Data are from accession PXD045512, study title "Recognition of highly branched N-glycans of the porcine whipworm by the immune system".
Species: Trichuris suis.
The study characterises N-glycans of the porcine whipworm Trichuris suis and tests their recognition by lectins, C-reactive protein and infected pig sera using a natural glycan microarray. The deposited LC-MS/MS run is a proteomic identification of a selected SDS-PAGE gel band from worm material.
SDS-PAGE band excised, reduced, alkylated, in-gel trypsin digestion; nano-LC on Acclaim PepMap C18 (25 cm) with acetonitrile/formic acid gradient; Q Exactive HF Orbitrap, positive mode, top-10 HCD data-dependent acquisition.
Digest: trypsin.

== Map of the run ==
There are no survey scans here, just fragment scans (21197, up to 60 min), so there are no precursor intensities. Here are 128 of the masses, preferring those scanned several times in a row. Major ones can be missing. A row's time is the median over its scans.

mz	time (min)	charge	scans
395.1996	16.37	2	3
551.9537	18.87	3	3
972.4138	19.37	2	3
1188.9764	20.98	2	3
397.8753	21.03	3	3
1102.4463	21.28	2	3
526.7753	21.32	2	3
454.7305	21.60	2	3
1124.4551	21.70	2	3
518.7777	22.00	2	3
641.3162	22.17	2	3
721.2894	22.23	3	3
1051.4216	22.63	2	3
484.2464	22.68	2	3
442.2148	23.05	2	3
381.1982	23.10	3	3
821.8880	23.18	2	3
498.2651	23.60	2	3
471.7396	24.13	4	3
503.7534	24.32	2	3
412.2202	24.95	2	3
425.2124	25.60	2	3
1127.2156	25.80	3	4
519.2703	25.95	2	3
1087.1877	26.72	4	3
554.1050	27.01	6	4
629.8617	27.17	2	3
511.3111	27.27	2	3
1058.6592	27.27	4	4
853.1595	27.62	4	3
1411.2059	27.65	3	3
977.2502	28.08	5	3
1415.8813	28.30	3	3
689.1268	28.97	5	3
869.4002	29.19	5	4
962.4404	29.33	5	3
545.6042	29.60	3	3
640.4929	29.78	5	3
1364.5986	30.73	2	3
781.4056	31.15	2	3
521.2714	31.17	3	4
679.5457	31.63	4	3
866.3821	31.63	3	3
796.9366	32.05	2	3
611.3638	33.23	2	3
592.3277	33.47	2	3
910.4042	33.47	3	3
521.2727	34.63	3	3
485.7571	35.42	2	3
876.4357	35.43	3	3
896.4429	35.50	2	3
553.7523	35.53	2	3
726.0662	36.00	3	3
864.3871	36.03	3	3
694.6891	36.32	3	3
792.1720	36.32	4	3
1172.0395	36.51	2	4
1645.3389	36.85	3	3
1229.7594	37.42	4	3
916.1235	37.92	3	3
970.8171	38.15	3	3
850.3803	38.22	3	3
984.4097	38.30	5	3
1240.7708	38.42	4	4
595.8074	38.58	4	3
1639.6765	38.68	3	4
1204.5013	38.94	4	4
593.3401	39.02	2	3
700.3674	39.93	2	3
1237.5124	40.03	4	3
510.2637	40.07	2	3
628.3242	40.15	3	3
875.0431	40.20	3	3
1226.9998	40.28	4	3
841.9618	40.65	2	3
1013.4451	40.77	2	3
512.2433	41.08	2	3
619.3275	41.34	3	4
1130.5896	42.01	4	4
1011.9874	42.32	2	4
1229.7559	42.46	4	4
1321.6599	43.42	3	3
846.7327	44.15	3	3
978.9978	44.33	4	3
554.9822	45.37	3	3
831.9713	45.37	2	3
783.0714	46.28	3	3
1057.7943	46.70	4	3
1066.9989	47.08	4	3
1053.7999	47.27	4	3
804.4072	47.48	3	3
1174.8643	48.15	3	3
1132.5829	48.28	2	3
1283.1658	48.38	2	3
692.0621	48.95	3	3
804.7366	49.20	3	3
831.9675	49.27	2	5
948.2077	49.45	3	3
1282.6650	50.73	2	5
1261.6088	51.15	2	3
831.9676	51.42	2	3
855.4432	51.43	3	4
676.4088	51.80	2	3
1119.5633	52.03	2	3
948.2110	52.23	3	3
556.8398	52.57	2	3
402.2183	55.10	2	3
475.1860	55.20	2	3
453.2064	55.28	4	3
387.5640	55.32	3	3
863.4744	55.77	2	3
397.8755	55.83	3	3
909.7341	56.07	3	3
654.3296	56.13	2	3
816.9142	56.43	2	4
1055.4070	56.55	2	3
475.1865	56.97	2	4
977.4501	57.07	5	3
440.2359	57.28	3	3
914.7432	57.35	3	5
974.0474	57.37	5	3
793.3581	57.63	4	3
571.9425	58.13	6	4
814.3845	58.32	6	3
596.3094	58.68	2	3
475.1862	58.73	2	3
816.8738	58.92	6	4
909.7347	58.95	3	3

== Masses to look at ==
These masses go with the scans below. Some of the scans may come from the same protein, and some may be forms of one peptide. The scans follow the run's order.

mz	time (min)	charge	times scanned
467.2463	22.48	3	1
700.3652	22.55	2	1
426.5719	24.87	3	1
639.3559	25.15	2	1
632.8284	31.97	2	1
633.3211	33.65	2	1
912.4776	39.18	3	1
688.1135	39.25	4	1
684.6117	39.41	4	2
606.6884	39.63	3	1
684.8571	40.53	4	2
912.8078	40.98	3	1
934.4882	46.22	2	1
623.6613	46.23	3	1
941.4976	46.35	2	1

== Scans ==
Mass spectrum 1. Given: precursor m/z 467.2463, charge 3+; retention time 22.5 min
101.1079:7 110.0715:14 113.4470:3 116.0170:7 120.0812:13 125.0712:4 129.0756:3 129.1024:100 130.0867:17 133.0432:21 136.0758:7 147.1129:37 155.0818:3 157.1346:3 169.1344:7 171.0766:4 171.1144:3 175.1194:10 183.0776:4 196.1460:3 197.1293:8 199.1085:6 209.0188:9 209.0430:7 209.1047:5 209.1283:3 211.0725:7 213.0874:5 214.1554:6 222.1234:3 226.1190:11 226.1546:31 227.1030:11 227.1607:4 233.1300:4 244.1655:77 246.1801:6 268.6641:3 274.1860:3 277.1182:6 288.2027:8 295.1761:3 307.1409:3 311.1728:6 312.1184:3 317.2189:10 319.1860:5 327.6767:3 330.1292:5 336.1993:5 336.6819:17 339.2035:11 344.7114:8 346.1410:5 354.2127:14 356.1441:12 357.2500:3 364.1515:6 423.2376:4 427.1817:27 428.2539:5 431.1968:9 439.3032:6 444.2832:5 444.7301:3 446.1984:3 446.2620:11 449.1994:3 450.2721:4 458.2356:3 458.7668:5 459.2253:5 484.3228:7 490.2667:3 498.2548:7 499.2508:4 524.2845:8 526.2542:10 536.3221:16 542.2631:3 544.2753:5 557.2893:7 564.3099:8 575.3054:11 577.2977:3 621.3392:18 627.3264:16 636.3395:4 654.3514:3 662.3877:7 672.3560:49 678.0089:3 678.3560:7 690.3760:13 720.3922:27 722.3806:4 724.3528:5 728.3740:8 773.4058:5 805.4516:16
Labelled peaks: 101.11 is a1; 129.10 is y1-H2O; 130.09 is y1-NH3; 133.04 is imm(C(cam)); 147.11 is y1; 209.13 is b2-NH3; 226.15 is b2; 227.16 is b2 isotope; 246.18 is y2; 312.12 is internal EEA-H2O; 317.22 is y3; 327.68 is y6-H2O²⁺; 330.13 is internal EEA; 336.20 is b3-H2O; 336.68 is y6²⁺; 339.20 is internal PQI; 354.21 is b3; 356.14 is internal PEE; 427.18 is internal PEEA; 428.25 is y4-H2O; 446.26 is y4; 450.27 is b4-NH3; 526.25 is internal PEEAV; 542.26 is b9²⁺; 557.29 is y5-H2O; 575.31 is y5; 627.33 is b5; 654.35 is y6-H2O; 672.36 is y6; 728.37 is b6; 773.41 is y7
Top hit: KPQIC(+57.02)TPEEAVK
How sure: very strong
Source protein: Uncharacterized protein (M513_01126, A0A085MKZ7)

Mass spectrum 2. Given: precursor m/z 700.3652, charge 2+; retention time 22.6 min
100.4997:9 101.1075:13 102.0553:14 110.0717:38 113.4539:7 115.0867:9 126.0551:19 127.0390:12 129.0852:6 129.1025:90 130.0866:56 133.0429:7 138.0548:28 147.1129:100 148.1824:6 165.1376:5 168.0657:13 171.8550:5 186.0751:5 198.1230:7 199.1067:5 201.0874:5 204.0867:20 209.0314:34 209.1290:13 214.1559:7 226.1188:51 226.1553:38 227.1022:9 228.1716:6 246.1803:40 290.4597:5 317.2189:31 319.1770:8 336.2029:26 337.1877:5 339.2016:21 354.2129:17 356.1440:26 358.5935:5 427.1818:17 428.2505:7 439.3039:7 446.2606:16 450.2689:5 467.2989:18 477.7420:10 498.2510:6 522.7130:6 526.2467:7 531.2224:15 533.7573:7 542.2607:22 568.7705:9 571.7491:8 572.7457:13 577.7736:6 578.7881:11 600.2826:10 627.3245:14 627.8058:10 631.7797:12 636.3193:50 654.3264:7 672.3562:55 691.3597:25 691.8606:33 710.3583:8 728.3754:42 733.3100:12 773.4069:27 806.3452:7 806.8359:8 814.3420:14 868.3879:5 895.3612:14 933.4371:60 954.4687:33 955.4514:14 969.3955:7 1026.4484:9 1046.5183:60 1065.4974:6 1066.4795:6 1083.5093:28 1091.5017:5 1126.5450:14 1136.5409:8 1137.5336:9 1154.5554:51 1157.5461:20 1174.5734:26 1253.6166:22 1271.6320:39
The same neutral mass as scan 1, at another charge and at about the same time. Shared peaks include that scan's b6, b9²⁺, y1, y2, y3, y4, y6 and y7.
Labelled peaks: 101.11 is a1; 102.06 is imm(E); 129.10 is y1-H2O; 130.09 is y1-NH3; 133.04 is imm(C(cam)); 147.11 is y1; 198.12 is internal PQ-CO; 199.11 is internal TP; 201.09 is internal EA; 209.13 is b2-NH3; 226.12 is internal PQ; 226.16 is b2; 227.10 is internal PE; 228.17 is y2-H2O; 246.18 is y2; 317.22 is y3; 336.20 is b3-H2O; 337.19 is b3-NH3; 339.20 is internal PQI; 354.21 is b3; 356.14 is internal PEE; 427.18 is internal PEEA; 428.25 is y4-H2O; 439.30 is a4; 446.26 is y4; 450.27 is b4-NH3; 467.30 is b4; 477.74 is b8²⁺; 526.25 is internal PEEAV; 542.26 is b9²⁺; 568.77 is b10-H2O²⁺; 577.77 is b10²⁺; 578.79 is y10-H2O²⁺; 600.28 is internal PQIC(+57.02)T; 627.32 is b5; 627.81 is y11-NH3²⁺; 636.32 is y11²⁺; 672.36 is y6; 691.36 is precursor-H2O²⁺; 691.86 is precursor-NH3²⁺; 710.36 is b6-H2O; 728.38 is b6; 773.41 is y7; 933.44 is y8; 954.47 is b8; 1046.52 is y9; 1065.50 is b9-H2O; 1066.48 is b9-NH3; 1083.51 is b9; 1136.54 is b10-H2O; 1137.53 is b10-NH3; 1154.56 is b10; 1157.55 is y10-NH3; 1174.57 is y10; 1253.62 is b11; 1271.63 is y11
Top hit: KPQIC(+57.02)TPEEAVK
How sure: very strong
Source protein: Uncharacterized protein (M513_01126, A0A085MKZ7)

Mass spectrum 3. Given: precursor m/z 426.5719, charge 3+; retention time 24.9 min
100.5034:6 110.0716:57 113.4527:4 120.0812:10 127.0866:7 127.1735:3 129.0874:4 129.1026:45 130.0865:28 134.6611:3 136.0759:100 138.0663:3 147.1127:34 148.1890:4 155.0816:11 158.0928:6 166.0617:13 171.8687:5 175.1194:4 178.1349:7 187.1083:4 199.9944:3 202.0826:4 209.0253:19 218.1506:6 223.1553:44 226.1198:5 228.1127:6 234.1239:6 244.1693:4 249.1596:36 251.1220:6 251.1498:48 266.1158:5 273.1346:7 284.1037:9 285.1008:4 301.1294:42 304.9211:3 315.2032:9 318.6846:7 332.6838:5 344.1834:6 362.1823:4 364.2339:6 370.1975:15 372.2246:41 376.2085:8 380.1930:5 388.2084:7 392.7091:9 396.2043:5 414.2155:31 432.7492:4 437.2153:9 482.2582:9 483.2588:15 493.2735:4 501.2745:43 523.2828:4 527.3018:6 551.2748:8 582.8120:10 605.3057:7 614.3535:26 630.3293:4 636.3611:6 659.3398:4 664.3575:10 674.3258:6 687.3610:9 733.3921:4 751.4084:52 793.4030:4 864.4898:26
Labelled peaks: 110.07 is imm(H); 127.09 is internal GP-CO; 129.10 is y1-H2O; 130.09 is y1-NH3; 136.08 is imm(Y); 147.11 is y1; 155.08 is internal GP; 218.15 is y2; 223.16 is internal HI-CO; 226.12 is internal GPA; 249.16 is a2; 251.15 is internal HI; 273.13 is internal YH-CO; 301.13 is internal YH; 315.20 is y3; 332.68 is b5²⁺; 362.18 is internal HLE-H2O; 364.23 is internal IHL; 372.22 is y4; 376.21 is y7²⁺; 380.19 is internal HLE; 388.21 is internal HIH; 396.20 is b3-H2O; 414.22 is b3; 432.75 is y8²⁺; 437.22 is internal HLEG; 482.26 is b8²⁺; 483.26 is y5-H2O; 501.27 is y5; 527.30 is b4; 551.27 is internal YHIH; 582.81 is y10²⁺; 614.35 is y6; 636.36 is a5; 664.36 is b5; 733.39 is y7-H2O; 751.41 is y7; 864.49 is y8
Top hit: LYHIHLEGPAK
How sure: very strong
Source protein: Uncharacterized protein (M513_01126, A0A085MKZ7)

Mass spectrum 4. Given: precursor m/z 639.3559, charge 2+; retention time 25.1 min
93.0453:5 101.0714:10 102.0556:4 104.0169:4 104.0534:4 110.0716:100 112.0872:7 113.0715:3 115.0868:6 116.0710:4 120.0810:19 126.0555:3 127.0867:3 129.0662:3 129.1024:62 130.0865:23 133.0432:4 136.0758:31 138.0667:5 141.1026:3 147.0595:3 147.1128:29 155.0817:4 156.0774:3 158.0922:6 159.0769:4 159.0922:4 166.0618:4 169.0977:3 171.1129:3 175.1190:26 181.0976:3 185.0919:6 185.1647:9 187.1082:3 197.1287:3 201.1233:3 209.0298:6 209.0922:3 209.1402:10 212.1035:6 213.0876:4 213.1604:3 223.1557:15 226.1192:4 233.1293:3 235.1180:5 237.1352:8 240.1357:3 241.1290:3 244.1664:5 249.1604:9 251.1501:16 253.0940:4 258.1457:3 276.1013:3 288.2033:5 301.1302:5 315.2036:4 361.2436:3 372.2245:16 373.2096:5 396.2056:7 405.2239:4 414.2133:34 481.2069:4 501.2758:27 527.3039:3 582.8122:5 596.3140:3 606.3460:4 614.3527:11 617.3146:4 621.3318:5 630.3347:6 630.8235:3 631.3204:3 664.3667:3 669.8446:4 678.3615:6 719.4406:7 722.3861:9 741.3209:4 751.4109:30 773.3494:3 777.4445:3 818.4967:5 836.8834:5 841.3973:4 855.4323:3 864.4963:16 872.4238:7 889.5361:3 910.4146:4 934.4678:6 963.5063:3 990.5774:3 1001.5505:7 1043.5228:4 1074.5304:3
Same neutral mass as scan 3, at another charge and at about the same time. Recurring here: scan 3's b5, y1, y3, y4, y6, y7, y8 and y10²⁺.
Labelled peaks: 102.06 is imm(E); 110.07 is imm(H); 127.09 is internal GP-CO; 129.10 is y1-H2O; 130.09 is y1-NH3; 136.08 is imm(Y); 141.10 is internal PA-CO; 147.11 is y1; 155.08 is internal GP; 169.10 is internal PA; 201.12 is y2-NH3; 223.16 is internal HI-CO; 226.12 is internal GPA; 249.16 is a2; 251.15 is internal HI; 301.13 is internal YH; 315.20 is y3; 372.22 is y4; 396.21 is b3-H2O; 414.21 is b3; 527.30 is b4; 582.81 is y10²⁺; 614.35 is y6; 664.37 is b5; 751.41 is y7; 777.44 is b6; 864.50 is y8; 963.51 is b8; 1001.55 is y9
Top hit: LYHIHLEGPAK
How sure: very strong
Source protein: Uncharacterized protein (M513_01126, A0A085MKZ7)

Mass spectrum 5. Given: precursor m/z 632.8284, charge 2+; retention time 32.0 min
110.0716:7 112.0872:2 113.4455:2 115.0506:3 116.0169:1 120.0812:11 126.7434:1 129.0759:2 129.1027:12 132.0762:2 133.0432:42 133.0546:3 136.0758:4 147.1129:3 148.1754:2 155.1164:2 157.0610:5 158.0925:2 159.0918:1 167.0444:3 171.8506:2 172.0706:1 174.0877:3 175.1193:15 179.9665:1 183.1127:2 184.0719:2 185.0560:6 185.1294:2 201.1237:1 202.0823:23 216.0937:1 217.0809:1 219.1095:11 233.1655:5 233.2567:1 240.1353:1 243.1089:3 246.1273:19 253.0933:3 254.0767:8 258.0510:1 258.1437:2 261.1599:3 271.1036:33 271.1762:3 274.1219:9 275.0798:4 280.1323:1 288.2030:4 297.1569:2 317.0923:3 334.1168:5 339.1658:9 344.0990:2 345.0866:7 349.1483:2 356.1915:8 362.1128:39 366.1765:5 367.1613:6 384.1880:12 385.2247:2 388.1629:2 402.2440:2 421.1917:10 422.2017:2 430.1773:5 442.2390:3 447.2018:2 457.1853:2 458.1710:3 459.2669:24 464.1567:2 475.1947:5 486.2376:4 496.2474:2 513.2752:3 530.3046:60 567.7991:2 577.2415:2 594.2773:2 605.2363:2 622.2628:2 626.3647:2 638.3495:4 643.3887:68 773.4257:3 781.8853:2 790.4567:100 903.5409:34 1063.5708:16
Labelled peaks: 112.09 is imm(R-NH3); 120.08 is imm(F); 133.04 is imm(C(cam)); 158.09 is y1-NH3; 172.07 is internal GN; 174.09 is a2; 175.12 is y1; 184.07 is b2-H2O; 185.06 is b2-NH3; 185.13 is internal IA; 202.08 is b2; 233.17 is internal LF-CO; 243.11 is internal AGN; 246.13 is internal C(+57.02)L-CO; 261.16 is internal LF; 271.18 is y2-NH3; 274.12 is internal C(+57.02)L; 275.08 is internal NC(+57.02); 288.20 is y2; 334.12 is a3; 344.10 is b3-H2O; 345.09 is b3-NH3; 356.19 is internal IAGN; 362.11 is b3; 388.16 is internal NC(+57.02)L; 402.24 is y3; 421.19 is internal C(+57.02)LF; 442.24 is y4-NH3; 447.20 is a4; 457.19 is b4-H2O; 458.17 is b4-NH3; 459.27 is y4; 475.19 is b4; 513.28 is y5-NH3; 530.30 is y5; 605.24 is b5-NH3; 622.26 is b5; 626.36 is y6-NH3; 643.39 is y6; 773.43 is y7-NH3; 790.46 is y7; 903.54 is y8; 1063.57 is y9
Top hit: SNC(+57.02)LFIAGNLR
How sure: very strong
Source protein: Uncharacterized protein (M513_01126, A0A085MKZ7)

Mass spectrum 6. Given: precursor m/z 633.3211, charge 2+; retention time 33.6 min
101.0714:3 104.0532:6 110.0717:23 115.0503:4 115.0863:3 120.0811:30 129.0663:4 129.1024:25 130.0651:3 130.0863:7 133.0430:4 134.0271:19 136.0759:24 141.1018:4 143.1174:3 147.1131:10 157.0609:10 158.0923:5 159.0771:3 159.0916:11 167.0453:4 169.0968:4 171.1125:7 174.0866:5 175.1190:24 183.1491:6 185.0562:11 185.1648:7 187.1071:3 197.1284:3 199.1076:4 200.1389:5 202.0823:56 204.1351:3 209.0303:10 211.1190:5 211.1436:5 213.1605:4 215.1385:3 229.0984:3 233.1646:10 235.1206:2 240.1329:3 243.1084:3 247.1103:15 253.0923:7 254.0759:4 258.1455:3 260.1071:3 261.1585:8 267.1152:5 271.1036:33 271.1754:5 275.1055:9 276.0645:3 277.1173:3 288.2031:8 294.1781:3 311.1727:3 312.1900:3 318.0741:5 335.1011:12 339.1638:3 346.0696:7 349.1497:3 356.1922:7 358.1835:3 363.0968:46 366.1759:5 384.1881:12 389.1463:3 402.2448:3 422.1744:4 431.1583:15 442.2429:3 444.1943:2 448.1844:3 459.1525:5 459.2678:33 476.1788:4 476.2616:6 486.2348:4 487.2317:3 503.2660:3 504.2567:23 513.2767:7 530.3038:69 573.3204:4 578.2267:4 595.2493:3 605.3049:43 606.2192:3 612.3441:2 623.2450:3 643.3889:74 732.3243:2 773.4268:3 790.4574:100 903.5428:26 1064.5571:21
Relative to scan 5, the neutral mass is about 0.99 Da heavier. The peaks in common include scan 5's y1, y2, y3, y4, y5, y6, y7 and y8. Shifted by that mass: that scan's b3 to 363.10, b4 to 476.18, b5 to 623.25.
Labelled peaks: 101.07 is internal AG-CO; 120.08 is imm(F); 129.07 is internal AG; 133.04 is imm(C(cam)); 158.09 is y1-NH3; 175.12 is y1; 185.06 is b2-H2O; 233.16 is internal LF-CO; 243.11 is internal AGN; 261.16 is internal LF; 271.18 is y2-NH3; 276.06 is internal N(+0.98)C(+57.02); 288.20 is y2; 335.10 is a3; 346.07 is b3-NH3; 356.19 is internal IAGN; 363.10 is b3; 389.15 is internal N(+0.98)C(+57.02)L; 402.24 is y3; 442.24 is y4-NH3; 448.18 is a4; 459.15 is b4-NH3; 459.27 is y4; 476.18 is b4; 513.28 is y5-NH3; 530.30 is y5; 606.22 is b5-NH3; 623.25 is b5; 643.39 is y6; 773.43 is y7-NH3; 790.46 is y7; 903.54 is y8
Top hit: SN(+0.98)C(+57.02)LFIAGNLR
How sure: very strong
Source protein: Uncharacterized protein (M513_01126, A0A085MKZ7)

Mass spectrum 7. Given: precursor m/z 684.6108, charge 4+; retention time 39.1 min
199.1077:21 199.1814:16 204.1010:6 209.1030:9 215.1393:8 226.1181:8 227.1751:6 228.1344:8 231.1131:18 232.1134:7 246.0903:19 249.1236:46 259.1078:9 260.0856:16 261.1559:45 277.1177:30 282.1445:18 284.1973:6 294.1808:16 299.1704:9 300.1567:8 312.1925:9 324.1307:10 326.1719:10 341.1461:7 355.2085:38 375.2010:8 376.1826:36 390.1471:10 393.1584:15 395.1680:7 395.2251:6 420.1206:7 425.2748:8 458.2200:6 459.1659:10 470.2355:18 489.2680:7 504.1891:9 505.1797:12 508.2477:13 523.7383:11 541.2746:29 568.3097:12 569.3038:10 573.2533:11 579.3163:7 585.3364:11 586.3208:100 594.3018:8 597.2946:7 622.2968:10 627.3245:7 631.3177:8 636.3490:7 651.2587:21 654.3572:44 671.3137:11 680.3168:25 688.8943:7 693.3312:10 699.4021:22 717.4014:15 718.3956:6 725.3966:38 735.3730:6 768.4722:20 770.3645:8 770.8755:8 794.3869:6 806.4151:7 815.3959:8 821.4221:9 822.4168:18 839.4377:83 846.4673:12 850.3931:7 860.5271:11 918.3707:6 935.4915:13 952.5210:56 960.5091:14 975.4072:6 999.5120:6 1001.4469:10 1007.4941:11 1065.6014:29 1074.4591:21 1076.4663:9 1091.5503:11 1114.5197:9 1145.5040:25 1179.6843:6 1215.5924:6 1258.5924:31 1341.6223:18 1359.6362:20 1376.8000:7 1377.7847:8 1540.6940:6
Labelled peaks: 228.13 is internal GVA; 260.09 is b3; 282.14 is internal TPT-H2O; 284.20 is internal VAL; 294.18 is internal LTP-H2O; 299.17 is internal LNA; 300.16 is internal TPT; 312.19 is internal LTP; 324.13 is internal ADH; 355.21 is y3; 395.17 is internal ADHA; 420.12 is b4; 425.27 is internal PTIL; 470.24 is y4; 541.27 is y5; 573.25 is b11²⁺; 636.35 is y6-H2O; 654.36 is y6; 671.31 is b13-H2O²⁺; 680.32 is b13²⁺; 688.89 is y13²⁺; 725.40 is y7; 770.36 is b15-H2O²⁺; 821.42 is y8-H2O; 822.42 is y8-NH3; 839.44 is y8; 918.37 is b8; 935.49 is y9-NH3; 952.52 is y9; 975.41 is b9; 1065.60 is y10; 1074.46 is b10; 1145.50 is b11; 1258.59 is b12; 1341.62 is b13-H2O; 1359.64 is b13; 1376.80 is y13
Top hit: SGDC(+57.02)VYVHGVALTPTILLNALADHAK
How sure: very strong
Source protein: Uncharacterized protein (M513_01126, A0A085MKZ7)

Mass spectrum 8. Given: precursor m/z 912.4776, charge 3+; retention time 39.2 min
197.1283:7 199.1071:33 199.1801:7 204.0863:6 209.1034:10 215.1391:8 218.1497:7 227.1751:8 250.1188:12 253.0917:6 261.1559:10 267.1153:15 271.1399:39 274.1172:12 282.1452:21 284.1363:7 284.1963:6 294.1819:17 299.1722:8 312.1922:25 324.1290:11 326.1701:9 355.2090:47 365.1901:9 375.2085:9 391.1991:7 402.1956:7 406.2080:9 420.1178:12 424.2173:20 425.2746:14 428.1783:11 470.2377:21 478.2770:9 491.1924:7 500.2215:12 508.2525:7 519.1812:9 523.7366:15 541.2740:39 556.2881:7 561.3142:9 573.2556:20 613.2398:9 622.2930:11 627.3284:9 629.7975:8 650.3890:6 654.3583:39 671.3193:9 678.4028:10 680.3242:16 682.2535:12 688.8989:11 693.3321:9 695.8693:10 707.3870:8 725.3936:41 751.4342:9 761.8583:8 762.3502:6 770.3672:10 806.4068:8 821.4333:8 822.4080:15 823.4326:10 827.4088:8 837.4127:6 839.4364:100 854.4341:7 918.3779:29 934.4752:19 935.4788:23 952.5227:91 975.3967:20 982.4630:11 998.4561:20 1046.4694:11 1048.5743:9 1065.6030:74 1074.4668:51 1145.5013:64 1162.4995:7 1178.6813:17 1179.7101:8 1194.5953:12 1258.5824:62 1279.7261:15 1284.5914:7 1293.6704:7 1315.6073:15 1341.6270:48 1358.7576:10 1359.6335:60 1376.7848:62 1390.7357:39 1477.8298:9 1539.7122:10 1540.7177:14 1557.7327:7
The same neutral mass as scan 7, in a different charge state and at about the same time. The peaks in common include scan 7's y5, y6, y7, y8, y9, y10, y13 and y13²⁺.
Labelled peaks: 197.13 is internal LT-H2O; 199.11 is internal TP; 199.18 is internal IL-CO; 209.10 is internal HA; 215.14 is internal LT; 218.15 is y2; 227.18 is internal IL; 253.09 is internal DH; 271.14 is y5²⁺; 284.20 is internal VAL; 294.18 is internal LTP-H2O; 299.17 is internal LNA; 312.19 is internal LTP; 324.13 is internal ADH; 355.21 is y3; 365.19 is internal HGVA; 420.12 is b4; 425.27 is internal PTIL; 470.24 is y4; 491.19 is a5; 519.18 is b5; 541.27 is y5; 573.26 is b11²⁺; 629.80 is b12²⁺; 654.36 is y6; 671.32 is b13-H2O²⁺; 680.32 is b13²⁺; 682.25 is b6; 688.90 is y13²⁺; 707.39 is y7-H2O; 725.39 is y7; 770.37 is b15-H2O²⁺; 821.43 is y8-H2O; 822.41 is y8-NH3; 839.44 is y8; 918.38 is b8; 952.52 is y9; 975.40 is b9; 1046.47 is a10; 1048.57 is y10-NH3; 1065.60 is y10; 1074.47 is b10; 1145.50 is b11; 1178.68 is y11; 1258.58 is b12; 1279.73 is y12; 1341.63 is b13-H2O; 1359.63 is b13; 1376.78 is y13; 1477.83 is y14; 1539.71 is b15-H2O; 1540.72 is b15-H2O isotope; 1557.73 is b15
Top hit: SGDC(+57.02)VYVHGVALTPTILLNALADHAK
How sure: very strong
Source protein: Uncharacterized protein (M513_01126, A0A085MKZ7)
Probable co-eluting peptide: GVNYPVEWQTLIYGGK (2+, m/z 912.47): 261.16 is y3; 424.22 is y4; 650.39 is y6; 751.43 is y7; 1390.74 is y12

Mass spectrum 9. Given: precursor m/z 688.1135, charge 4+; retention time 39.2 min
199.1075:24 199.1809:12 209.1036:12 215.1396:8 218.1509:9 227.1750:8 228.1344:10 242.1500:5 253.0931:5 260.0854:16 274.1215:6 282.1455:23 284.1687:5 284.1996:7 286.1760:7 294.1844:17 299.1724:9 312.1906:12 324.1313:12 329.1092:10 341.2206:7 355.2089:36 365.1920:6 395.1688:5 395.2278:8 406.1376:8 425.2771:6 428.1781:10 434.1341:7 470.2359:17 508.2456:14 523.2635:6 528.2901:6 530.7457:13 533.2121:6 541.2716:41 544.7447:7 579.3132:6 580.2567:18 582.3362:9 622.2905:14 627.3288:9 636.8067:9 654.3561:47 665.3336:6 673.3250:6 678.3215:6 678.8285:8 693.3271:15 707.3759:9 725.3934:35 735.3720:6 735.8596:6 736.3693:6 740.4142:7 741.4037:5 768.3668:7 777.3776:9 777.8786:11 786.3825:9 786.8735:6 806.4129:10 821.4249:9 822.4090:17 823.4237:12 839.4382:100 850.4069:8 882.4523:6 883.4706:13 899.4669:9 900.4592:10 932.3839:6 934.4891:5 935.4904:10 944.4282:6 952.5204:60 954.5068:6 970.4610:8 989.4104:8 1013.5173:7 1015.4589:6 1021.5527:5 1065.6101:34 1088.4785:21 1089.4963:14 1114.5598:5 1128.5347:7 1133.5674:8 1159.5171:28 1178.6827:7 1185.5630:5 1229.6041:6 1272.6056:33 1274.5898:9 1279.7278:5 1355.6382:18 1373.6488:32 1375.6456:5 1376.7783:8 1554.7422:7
Against scan 7, the neutral mass is about 14.01 Da heavier. The peaks in common include that scan's y4, y5, y6, y7, y8, y9, y10 and y13. Shifted by that mass: that scan's b4 to 434.13, b8 to 932.38, b9 to 989.41, b10 to 1088.48, b11 to 1159.52.
Labelled peaks: 199.11 is internal TP; 199.18 is internal IL-CO; 209.10 is internal HA; 215.14 is internal LT; 218.15 is y2; 227.18 is internal IL; 228.13 is internal LN; 253.09 is internal DH; 260.09 is b3; 274.12 is internal C(+71.04)V; 286.18 is internal ALT; 299.17 is internal LNA; 312.19 is internal LTP; 324.13 is internal ADH; 341.22 is internal LLN; 355.21 is y3; 365.19 is internal HGVA; 395.17 is internal ADHA; 406.14 is a4; 425.28 is internal PTIL; 434.13 is b4; 470.24 is y4; 523.26 is y5-H2O; 533.21 is b5; 541.27 is y5; 544.74 is b10²⁺; 580.26 is b11²⁺; 636.81 is b12²⁺; 654.36 is y6; 678.32 is b13-H2O²⁺; 678.83 is b13-H2O²⁺ isotope; 707.38 is y7-H2O; 725.39 is y7; 735.86 is b14²⁺; 777.38 is b15-H2O²⁺; 777.88 is b15-H2O²⁺ isotope; 786.38 is b15²⁺; 821.42 is y8-H2O; 822.41 is y8-NH3; 839.44 is y8; 899.47 is b17²⁺; 932.38 is b8; 935.49 is y9-NH3; 952.52 is y9; 989.41 is b9; 1065.61 is y10; 1088.48 is b10; 1159.52 is b11; 1178.68 is y11; 1272.61 is b12; 1279.73 is y12; 1355.64 is b13-H2O; 1373.65 is b13; 1376.78 is y13
Top hit: SGDC(+71.04)VYVHGVALTPTILLNALADHAK
How sure: strong
Source protein: Uncharacterized protein (M513_01126, A0A085MKZ7)

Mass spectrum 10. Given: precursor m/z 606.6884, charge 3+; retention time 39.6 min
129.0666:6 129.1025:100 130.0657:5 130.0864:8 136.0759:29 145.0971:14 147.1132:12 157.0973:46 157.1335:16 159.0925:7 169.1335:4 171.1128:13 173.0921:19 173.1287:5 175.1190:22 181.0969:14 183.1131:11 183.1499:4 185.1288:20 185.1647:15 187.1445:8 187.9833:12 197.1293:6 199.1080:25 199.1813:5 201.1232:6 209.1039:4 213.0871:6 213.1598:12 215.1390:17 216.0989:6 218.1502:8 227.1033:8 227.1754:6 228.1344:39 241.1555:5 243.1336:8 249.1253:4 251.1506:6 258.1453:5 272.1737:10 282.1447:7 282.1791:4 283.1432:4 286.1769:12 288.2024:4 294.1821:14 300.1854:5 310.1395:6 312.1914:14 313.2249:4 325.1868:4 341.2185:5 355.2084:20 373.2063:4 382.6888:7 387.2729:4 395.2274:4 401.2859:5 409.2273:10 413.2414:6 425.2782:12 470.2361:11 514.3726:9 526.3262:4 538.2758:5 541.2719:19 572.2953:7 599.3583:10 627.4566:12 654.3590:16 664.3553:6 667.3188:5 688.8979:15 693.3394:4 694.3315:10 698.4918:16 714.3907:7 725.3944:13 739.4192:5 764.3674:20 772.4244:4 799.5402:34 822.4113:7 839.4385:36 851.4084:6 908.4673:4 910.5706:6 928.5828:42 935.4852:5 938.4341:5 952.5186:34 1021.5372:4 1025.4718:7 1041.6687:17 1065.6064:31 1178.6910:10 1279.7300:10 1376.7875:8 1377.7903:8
Compared with scan 8, the neutral mass is about 917.37 Da lighter. Recurring here: that scan's y7, y8, y9, y10, y11, y12, y13 and y13²⁺. Shifted by that mass: that scan's b10 to 157.10 (b2 here), b11 to 228.13 (b3 here), b12 to 341.22 (b4 here).
Labelled peaks: 129.10 is a2; 130.09 is y1-NH3; 147.11 is y1; 157.10 is b2; 201.12 is y2-NH3; 218.15 is y2; 228.13 is b3; 286.18 is internal ALT; 294.18 is internal LTP-H2O; 312.19 is internal LTP; 313.22 is a4; 341.22 is b4; 355.21 is y3; 413.24 is internal LTPT; 425.28 is internal PTIL; 470.24 is y4; 541.27 is y5; 654.36 is y6; 688.90 is y13²⁺; 725.39 is y7; 739.42 is y14²⁺; 822.41 is y8-NH3; 839.44 is y8; 952.52 is y9; 1065.61 is y10; 1178.69 is y11; 1279.73 is y12; 1376.79 is y13; 1377.79 is y13 isotope
Top hit: GVALTPTILLNALADHAK
How sure: very strong
Source protein: Uncharacterized protein (M513_01126, A0A085MKZ7)

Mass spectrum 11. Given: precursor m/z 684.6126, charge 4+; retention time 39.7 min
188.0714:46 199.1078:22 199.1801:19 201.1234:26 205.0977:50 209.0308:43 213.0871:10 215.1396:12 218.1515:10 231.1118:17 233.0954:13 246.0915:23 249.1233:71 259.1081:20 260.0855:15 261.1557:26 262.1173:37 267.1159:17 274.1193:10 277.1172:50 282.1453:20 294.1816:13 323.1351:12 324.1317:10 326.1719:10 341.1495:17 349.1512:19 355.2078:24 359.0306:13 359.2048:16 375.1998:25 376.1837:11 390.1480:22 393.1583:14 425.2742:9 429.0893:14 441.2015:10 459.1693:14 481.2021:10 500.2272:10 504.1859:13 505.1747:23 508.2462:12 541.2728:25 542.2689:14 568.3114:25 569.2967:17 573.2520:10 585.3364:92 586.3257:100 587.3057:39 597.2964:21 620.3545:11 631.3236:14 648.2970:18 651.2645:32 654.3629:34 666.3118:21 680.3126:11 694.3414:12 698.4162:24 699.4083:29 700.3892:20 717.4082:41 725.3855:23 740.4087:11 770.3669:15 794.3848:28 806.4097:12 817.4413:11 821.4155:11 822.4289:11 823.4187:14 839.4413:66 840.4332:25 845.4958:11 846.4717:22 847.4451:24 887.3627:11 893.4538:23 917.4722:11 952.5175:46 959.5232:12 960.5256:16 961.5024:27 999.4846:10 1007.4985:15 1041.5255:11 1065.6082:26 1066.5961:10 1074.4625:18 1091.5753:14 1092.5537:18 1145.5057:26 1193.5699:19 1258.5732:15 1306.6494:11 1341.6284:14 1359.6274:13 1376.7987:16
The same precursor as scan 7. Recurring here: that scan's y3, y5, y6, y7, y8, y9, y10 and y13.
Labelled peaks: 201.12 is y2-NH3; 218.15 is y2; 260.09 is b3; 324.13 is internal ADH; 355.21 is y3; 425.27 is internal PTIL; 541.27 is y5; 573.25 is b11²⁺; 654.36 is y6; 680.31 is b13²⁺; 725.39 is y7; 770.37 is b15-H2O²⁺; 821.42 is y8-H2O; 839.44 is y8; 952.52 is y9; 1041.53 is b20²⁺; 1065.61 is y10; 1074.46 is b10; 1145.51 is b11; 1258.57 is b12; 1341.63 is b13-H2O; 1359.63 is b13; 1376.80 is y13
Top hit: SGDC(+57.02)VYVHGVALTPTILLNALADHAK
How sure: very strong
Source protein: Uncharacterized protein (M513_01126, A0A085MKZ7)

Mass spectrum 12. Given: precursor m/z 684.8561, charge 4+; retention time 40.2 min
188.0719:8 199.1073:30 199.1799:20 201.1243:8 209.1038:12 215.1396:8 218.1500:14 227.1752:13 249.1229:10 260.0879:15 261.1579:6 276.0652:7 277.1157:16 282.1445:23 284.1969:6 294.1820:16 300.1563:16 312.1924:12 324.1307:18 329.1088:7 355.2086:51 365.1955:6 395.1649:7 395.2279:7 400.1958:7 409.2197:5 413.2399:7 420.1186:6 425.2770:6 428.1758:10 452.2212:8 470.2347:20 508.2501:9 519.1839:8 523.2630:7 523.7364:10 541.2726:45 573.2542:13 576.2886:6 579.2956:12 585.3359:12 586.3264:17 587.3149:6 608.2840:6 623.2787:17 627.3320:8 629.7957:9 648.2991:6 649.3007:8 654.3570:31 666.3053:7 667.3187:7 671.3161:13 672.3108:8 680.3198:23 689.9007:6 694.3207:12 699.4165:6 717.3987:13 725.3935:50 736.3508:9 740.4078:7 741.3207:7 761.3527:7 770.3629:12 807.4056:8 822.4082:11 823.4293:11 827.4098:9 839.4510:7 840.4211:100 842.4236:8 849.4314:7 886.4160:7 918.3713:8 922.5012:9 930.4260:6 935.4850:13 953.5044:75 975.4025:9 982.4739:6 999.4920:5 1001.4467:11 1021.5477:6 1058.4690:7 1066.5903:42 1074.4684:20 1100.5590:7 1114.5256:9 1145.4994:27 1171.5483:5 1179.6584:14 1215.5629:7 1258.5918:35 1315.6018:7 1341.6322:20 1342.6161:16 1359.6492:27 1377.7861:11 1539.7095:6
Against scan 11, the neutral mass is about 0.97 Da heavier. Shared peaks include scan 11's b12, b13, b13²⁺, y2, y3, y5, y6 and y7. Shifted by that mass: that scan's y8 to 840.42, y9 to 953.50, y10 to 1066.59, y13 to 1377.79.
Labelled peaks: 199.11 is internal TP; 199.18 is internal IL-CO; 201.12 is y2-NH3; 209.10 is internal HA; 215.14 is internal LT; 218.15 is y2; 227.18 is internal IL; 260.09 is b3; 276.07 is internal DC(+57.02); 282.14 is internal TPT-H2O; 284.20 is internal VAL; 294.18 is internal LTP-H2O; 300.16 is internal TPT; 312.19 is internal LTP; 324.13 is internal ADH; 355.21 is y3; 365.20 is internal HGVA; 395.16 is internal ADHA; 400.20 is internal YVH; 413.24 is internal LTPT; 420.12 is b4; 425.28 is internal PTIL; 452.22 is y4-H2O; 470.23 is y4; 519.18 is b5; 523.26 is y5-H2O; 541.27 is y5; 573.25 is b11²⁺; 629.80 is b12²⁺; 654.36 is y6; 671.32 is b13-H2O²⁺; 680.32 is b13²⁺; 725.39 is y7; 770.36 is b15-H2O²⁺; 822.41 is y8-H2O; 840.42 is y8; 918.37 is b8; 935.49 is y9-H2O; 953.50 is y9; 975.40 is b9; 1066.59 is y10; 1074.47 is b10; 1145.50 is b11; 1258.59 is b12; 1341.63 is b13-H2O; 1359.65 is b13; 1377.79 is y13; 1539.71 is b15-H2O
Top hit: SGDC(+57.02)VYVHGVALTPTILLN(+0.98)ALADHAK
How sure: very strong
Source protein: Uncharacterized protein (M513_01126, A0A085MKZ7)

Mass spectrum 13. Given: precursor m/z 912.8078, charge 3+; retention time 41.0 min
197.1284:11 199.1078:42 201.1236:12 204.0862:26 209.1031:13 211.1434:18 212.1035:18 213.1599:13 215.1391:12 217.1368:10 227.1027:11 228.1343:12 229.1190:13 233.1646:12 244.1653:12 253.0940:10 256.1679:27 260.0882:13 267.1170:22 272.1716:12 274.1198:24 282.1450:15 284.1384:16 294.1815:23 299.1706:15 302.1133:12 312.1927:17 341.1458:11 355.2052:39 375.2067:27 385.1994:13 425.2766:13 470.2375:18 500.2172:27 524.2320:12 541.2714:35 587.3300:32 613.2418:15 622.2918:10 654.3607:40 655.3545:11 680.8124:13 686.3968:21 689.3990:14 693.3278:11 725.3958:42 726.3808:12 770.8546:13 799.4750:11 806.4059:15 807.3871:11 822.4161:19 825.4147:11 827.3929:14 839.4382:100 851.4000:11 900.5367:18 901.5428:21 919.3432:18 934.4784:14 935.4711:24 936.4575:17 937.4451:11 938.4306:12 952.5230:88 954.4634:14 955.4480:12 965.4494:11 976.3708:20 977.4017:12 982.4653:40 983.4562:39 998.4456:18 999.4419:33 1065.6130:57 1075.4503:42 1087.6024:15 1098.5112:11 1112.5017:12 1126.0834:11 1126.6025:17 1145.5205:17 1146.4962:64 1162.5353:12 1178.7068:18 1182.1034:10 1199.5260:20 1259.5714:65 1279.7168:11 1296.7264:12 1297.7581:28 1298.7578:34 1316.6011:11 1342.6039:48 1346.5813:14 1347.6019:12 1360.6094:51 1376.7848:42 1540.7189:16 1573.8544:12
Labelled peaks: 201.12 is y2-NH3; 228.13 is internal GVA; 256.17 is internal ALA; 260.09 is b3; 294.18 is internal LTP-H2O; 299.17 is internal LNA; 312.19 is internal LTP; 355.21 is y3; 425.28 is internal PTIL; 470.24 is y4; 541.27 is y5; 654.36 is y6; 725.40 is y7; 822.42 is y8-NH3; 839.44 is y8; 900.54 is y18-H2O²⁺; 952.52 is y9; 1065.61 is y10; 1145.52 is b11; 1178.71 is y11; 1182.10 is b23-H2O²⁺; 1279.72 is y12; 1376.78 is y13
Top hit: SGDC(+57.02)VYVHGVALTPTILLNALADHAK with an M+1 precursor
How sure: very strong
Source protein: Uncharacterized protein (M513_01126, A0A085MKZ7)

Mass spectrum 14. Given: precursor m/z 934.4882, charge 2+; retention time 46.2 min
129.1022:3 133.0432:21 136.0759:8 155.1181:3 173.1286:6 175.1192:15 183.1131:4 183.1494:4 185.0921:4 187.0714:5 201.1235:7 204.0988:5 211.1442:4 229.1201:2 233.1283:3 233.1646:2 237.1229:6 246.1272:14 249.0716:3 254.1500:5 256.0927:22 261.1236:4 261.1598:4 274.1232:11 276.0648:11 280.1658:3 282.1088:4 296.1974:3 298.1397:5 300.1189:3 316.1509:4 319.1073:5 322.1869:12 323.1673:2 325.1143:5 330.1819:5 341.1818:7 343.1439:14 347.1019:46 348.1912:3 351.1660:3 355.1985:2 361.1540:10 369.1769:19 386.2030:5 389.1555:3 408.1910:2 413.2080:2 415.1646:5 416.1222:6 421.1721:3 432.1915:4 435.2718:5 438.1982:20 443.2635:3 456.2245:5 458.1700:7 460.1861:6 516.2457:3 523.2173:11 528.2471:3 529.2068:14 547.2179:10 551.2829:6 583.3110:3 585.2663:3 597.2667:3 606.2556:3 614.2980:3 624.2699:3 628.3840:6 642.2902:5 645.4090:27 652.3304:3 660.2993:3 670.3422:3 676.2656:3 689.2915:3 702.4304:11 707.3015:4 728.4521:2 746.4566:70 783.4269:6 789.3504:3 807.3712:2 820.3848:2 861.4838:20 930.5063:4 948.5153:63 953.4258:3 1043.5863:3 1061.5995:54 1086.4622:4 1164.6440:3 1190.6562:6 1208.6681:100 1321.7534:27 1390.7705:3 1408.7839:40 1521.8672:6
Labelled peaks: 133.04 is imm(C(cam)); 173.13 is internal LS-CO; 175.12 is y1; 183.11 is internal LS-H2O; 183.15 is internal PL-CO; 187.07 is b2; 201.12 is internal LS; 211.14 is internal PL; 233.16 is internal IF-CO; 246.13 is internal C(+57.02)L-CO; 261.16 is internal IF; 274.12 is internal C(+57.02)L; 276.06 is internal DC(+57.02); 298.14 is internal LSD-H2O; 316.15 is internal LSD; 319.11 is a3; 322.19 is y2; 330.18 is internal SIF-H2O; 343.14 is internal C(+57.02)LS-H2O; 347.10 is b3; 348.19 is internal SIF; 361.15 is internal C(+57.02)LS; 432.19 is a4; 435.27 is y3; 460.19 is b4; 529.21 is b5-H2O; 547.22 is b5; 628.38 is y5-NH3; 642.29 is b6-H2O; 645.41 is y5; 660.30 is b6; 728.45 is y6-H2O; 746.46 is y6; 807.37 is b7; 861.48 is y7; 930.51 is y8-H2O; 948.52 is y8; 1043.59 is y9-H2O; 1061.60 is y9; 1190.66 is y10-H2O; 1208.67 is y10; 1321.75 is y11; 1390.77 is y12-H2O; 1408.78 is y12; 1521.87 is y13
Top hit: ADC(+57.02)LSIFLSDTPLLFR
How sure: very strong
Source protein: Uncharacterized protein (M513_01126, A0A085MKZ7)

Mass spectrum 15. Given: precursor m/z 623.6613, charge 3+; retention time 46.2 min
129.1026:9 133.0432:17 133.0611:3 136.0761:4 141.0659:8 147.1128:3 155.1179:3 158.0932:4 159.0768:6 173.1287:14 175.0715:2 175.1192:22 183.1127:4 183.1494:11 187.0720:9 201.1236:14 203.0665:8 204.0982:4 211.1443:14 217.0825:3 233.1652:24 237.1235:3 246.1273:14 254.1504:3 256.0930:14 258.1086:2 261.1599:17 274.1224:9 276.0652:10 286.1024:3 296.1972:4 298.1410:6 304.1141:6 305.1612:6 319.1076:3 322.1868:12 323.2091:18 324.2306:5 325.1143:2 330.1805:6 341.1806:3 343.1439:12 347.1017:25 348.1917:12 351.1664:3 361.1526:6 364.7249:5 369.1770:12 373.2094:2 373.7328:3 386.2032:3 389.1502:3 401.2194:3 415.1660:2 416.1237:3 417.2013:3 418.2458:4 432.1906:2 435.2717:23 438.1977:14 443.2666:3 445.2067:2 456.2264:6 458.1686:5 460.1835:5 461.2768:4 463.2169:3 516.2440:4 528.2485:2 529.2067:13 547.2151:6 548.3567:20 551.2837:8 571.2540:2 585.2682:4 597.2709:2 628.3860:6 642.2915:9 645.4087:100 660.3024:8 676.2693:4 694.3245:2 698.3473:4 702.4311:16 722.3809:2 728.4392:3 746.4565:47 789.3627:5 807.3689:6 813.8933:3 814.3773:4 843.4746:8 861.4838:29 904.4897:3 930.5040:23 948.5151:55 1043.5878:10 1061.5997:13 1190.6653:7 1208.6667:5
Labelled peaks: 133.04 is imm(C(cam)); 158.09 is y1-NH3; 159.08 is a2; 173.13 is internal LS-CO; 175.07 is internal SD-CO; 175.12 is y1; 183.11 is internal LS-H2O; 183.15 is internal PL-CO; 187.07 is b2; 201.12 is internal LS; 203.07 is internal SD; 211.14 is internal PL; 217.08 is internal DT; 233.17 is internal IF-CO; 246.13 is internal C(+57.02)L-CO; 261.16 is internal IF; 274.12 is internal C(+57.02)L; 276.07 is internal DC(+57.02); 286.10 is internal SDT-H2O; 304.11 is internal SDT; 305.16 is y2-NH3; 319.11 is a3; 322.19 is y2; 323.21 is y5²⁺; 324.23 is internal PLL; 330.18 is internal SIF-H2O; 343.14 is internal C(+57.02)LS-H2O; 347.10 is b3; 348.19 is internal SIF; 361.15 is internal C(+57.02)LS; 364.72 is y6-H2O²⁺; 373.73 is y6²⁺; 389.15 is internal DC(+57.02)L; 417.20 is internal LSDT; 418.25 is y3-NH3; 432.19 is a4; 435.27 is y3; 460.18 is b4; 461.28 is internal LSIF; 463.22 is internal FLSD; 529.21 is b5-H2O; 547.22 is b5; 548.36 is y4; 628.39 is y5-NH3; 642.29 is b6-H2O; 645.41 is y5; 660.30 is b6; 728.44 is y6-H2O; 746.46 is y6; 789.36 is b7-H2O; 807.37 is b7; 843.47 is y7-H2O; 861.48 is y7; 930.50 is y8-H2O; 948.52 is y8; 1043.59 is y9-H2O; 1061.60 is y9; 1190.67 is y10-H2O; 1208.67 is y10
Top hit: ADC(+57.02)LSIFLSDTPLLFR with an M+1 precursor
How sure: very strong
Source protein: Uncharacterized protein (M513_01126, A0A085MKZ7)

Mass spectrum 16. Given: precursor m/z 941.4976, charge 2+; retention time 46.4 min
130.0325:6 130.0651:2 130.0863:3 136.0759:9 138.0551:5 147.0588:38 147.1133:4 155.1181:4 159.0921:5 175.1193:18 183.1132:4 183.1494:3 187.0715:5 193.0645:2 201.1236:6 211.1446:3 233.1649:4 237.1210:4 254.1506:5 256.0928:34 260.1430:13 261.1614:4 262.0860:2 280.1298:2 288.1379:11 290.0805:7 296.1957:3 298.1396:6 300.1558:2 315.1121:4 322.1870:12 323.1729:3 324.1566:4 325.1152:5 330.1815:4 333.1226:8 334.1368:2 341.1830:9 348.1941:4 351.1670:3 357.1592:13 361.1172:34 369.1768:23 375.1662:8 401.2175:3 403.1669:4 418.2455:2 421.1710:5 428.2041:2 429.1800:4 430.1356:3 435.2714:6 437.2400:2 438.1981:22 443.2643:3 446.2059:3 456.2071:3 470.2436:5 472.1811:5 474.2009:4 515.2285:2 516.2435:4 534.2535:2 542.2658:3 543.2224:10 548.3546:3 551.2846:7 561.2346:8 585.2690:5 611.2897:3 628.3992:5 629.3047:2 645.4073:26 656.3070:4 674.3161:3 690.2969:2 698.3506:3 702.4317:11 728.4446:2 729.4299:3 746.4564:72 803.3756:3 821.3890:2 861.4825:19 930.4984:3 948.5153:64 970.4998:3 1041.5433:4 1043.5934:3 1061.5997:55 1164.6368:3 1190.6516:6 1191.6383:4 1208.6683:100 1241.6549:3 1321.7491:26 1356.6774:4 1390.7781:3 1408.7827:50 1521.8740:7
Against scan 14, the neutral mass is about 14.02 Da heavier. Recurring here: scan 14's y6, y7, y8, y9, y10, y11, y12 and y13. Moved by the same mass: that scan's b3 to 361.12, b4 to 474.20, b5 to 561.23, b6 to 674.32, b7 to 821.39.
Labelled peaks: 175.12 is y1; 183.11 is internal LS-H2O; 183.15 is internal PL-CO; 187.07 is b2; 201.12 is internal LS; 211.14 is internal PL; 233.16 is internal IF-CO; 260.14 is internal C(+71.04)L-CO; 261.16 is internal IF; 262.09 is internal DC(+71.04)-CO; 288.14 is internal C(+71.04)L; 290.08 is internal DC(+71.04); 322.19 is y2; 330.18 is internal SIF-H2O; 333.12 is a3; 348.19 is internal SIF; 361.12 is b3; 403.17 is internal DC(+71.04)L; 418.25 is y3-NH3; 435.27 is y3; 446.21 is a4; 474.20 is b4; 543.22 is b5-H2O; 548.35 is y4; 561.23 is b5; 645.41 is y5; 656.31 is b6-H2O; 674.32 is b6; 728.44 is y6-H2O; 729.43 is y6-NH3; 746.46 is y6; 803.38 is b7-H2O; 821.39 is b7; 861.48 is y7; 930.50 is y8-H2O; 948.52 is y8; 1043.59 is y9-H2O; 1061.60 is y9; 1190.65 is y10-H2O; 1191.64 is y10-NH3; 1208.67 is y10; 1321.75 is y11; 1390.78 is y12-H2O; 1408.78 is y12; 1521.87 is y13
Top hit: ADC(+71.04)LSIFLSDTPLLFR
How sure: strong
Source protein: Uncharacterized protein (M513_01126, A0A085MKZ7)

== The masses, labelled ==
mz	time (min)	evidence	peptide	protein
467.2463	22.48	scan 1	KPQIC(+57.02)TPEEAVK	Uncharacterized protein (A0A085MKZ7)
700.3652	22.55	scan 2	KPQIC(+57.02)TPEEAVK	Uncharacterized protein (A0A085MKZ7)
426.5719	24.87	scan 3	LYHIHLEGPAK	Uncharacterized protein (A0A085MKZ7)
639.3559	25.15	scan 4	LYHIHLEGPAK	Uncharacterized protein (A0A085MKZ7)
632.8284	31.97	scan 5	SNC(+57.02)LFIAGNLR	Uncharacterized protein (A0A085MKZ7)
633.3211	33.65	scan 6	SN(+0.98)C(+57.02)LFIAGNLR	Uncharacterized protein (A0A085MKZ7)
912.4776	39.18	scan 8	SGDC(+57.02)VYVHGVALTPTILLNALADHAK	Uncharacterized protein (A0A085MKZ7)
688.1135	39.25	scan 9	SGDC(+71.04)VYVHGVALTPTILLNALADHAK	Uncharacterized protein (A0A085MKZ7)
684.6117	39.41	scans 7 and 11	SGDC(+57.02)VYVHGVALTPTILLNALADHAK	Uncharacterized protein (A0A085MKZ7)
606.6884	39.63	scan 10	GVALTPTILLNALADHAK	Uncharacterized protein (A0A085MKZ7)
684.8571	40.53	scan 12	SGDC(+57.02)VYVHGVALTPTILLN(+0.98)ALADHAK	Uncharacterized protein (A0A085MKZ7)
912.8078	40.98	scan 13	SGDC(+57.02)VYVHGVALTPTILLNALADHAK with an M+1 precursor	Uncharacterized protein (A0A085MKZ7)
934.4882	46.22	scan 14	ADC(+57.02)LSIFLSDTPLLFR	Uncharacterized protein (A0A085MKZ7)
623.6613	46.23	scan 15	ADC(+57.02)LSIFLSDTPLLFR with an M+1 precursor	Uncharacterized protein (A0A085MKZ7)
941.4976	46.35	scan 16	ADC(+71.04)LSIFLSDTPLLFR	Uncharacterized protein (A0A085MKZ7)

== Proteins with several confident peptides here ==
- Scans 1, 2, 3, 4, 5, 6, 7, 8, 9, 10, 11, 12, 13, 14, 15 and 16: 6 peptides of Uncharacterized protein (M513_01126, A0A085MKZ7). These scans cover residues 37-48, 52-77, 86-96, 108-118 and 126-141 of its 469 residues.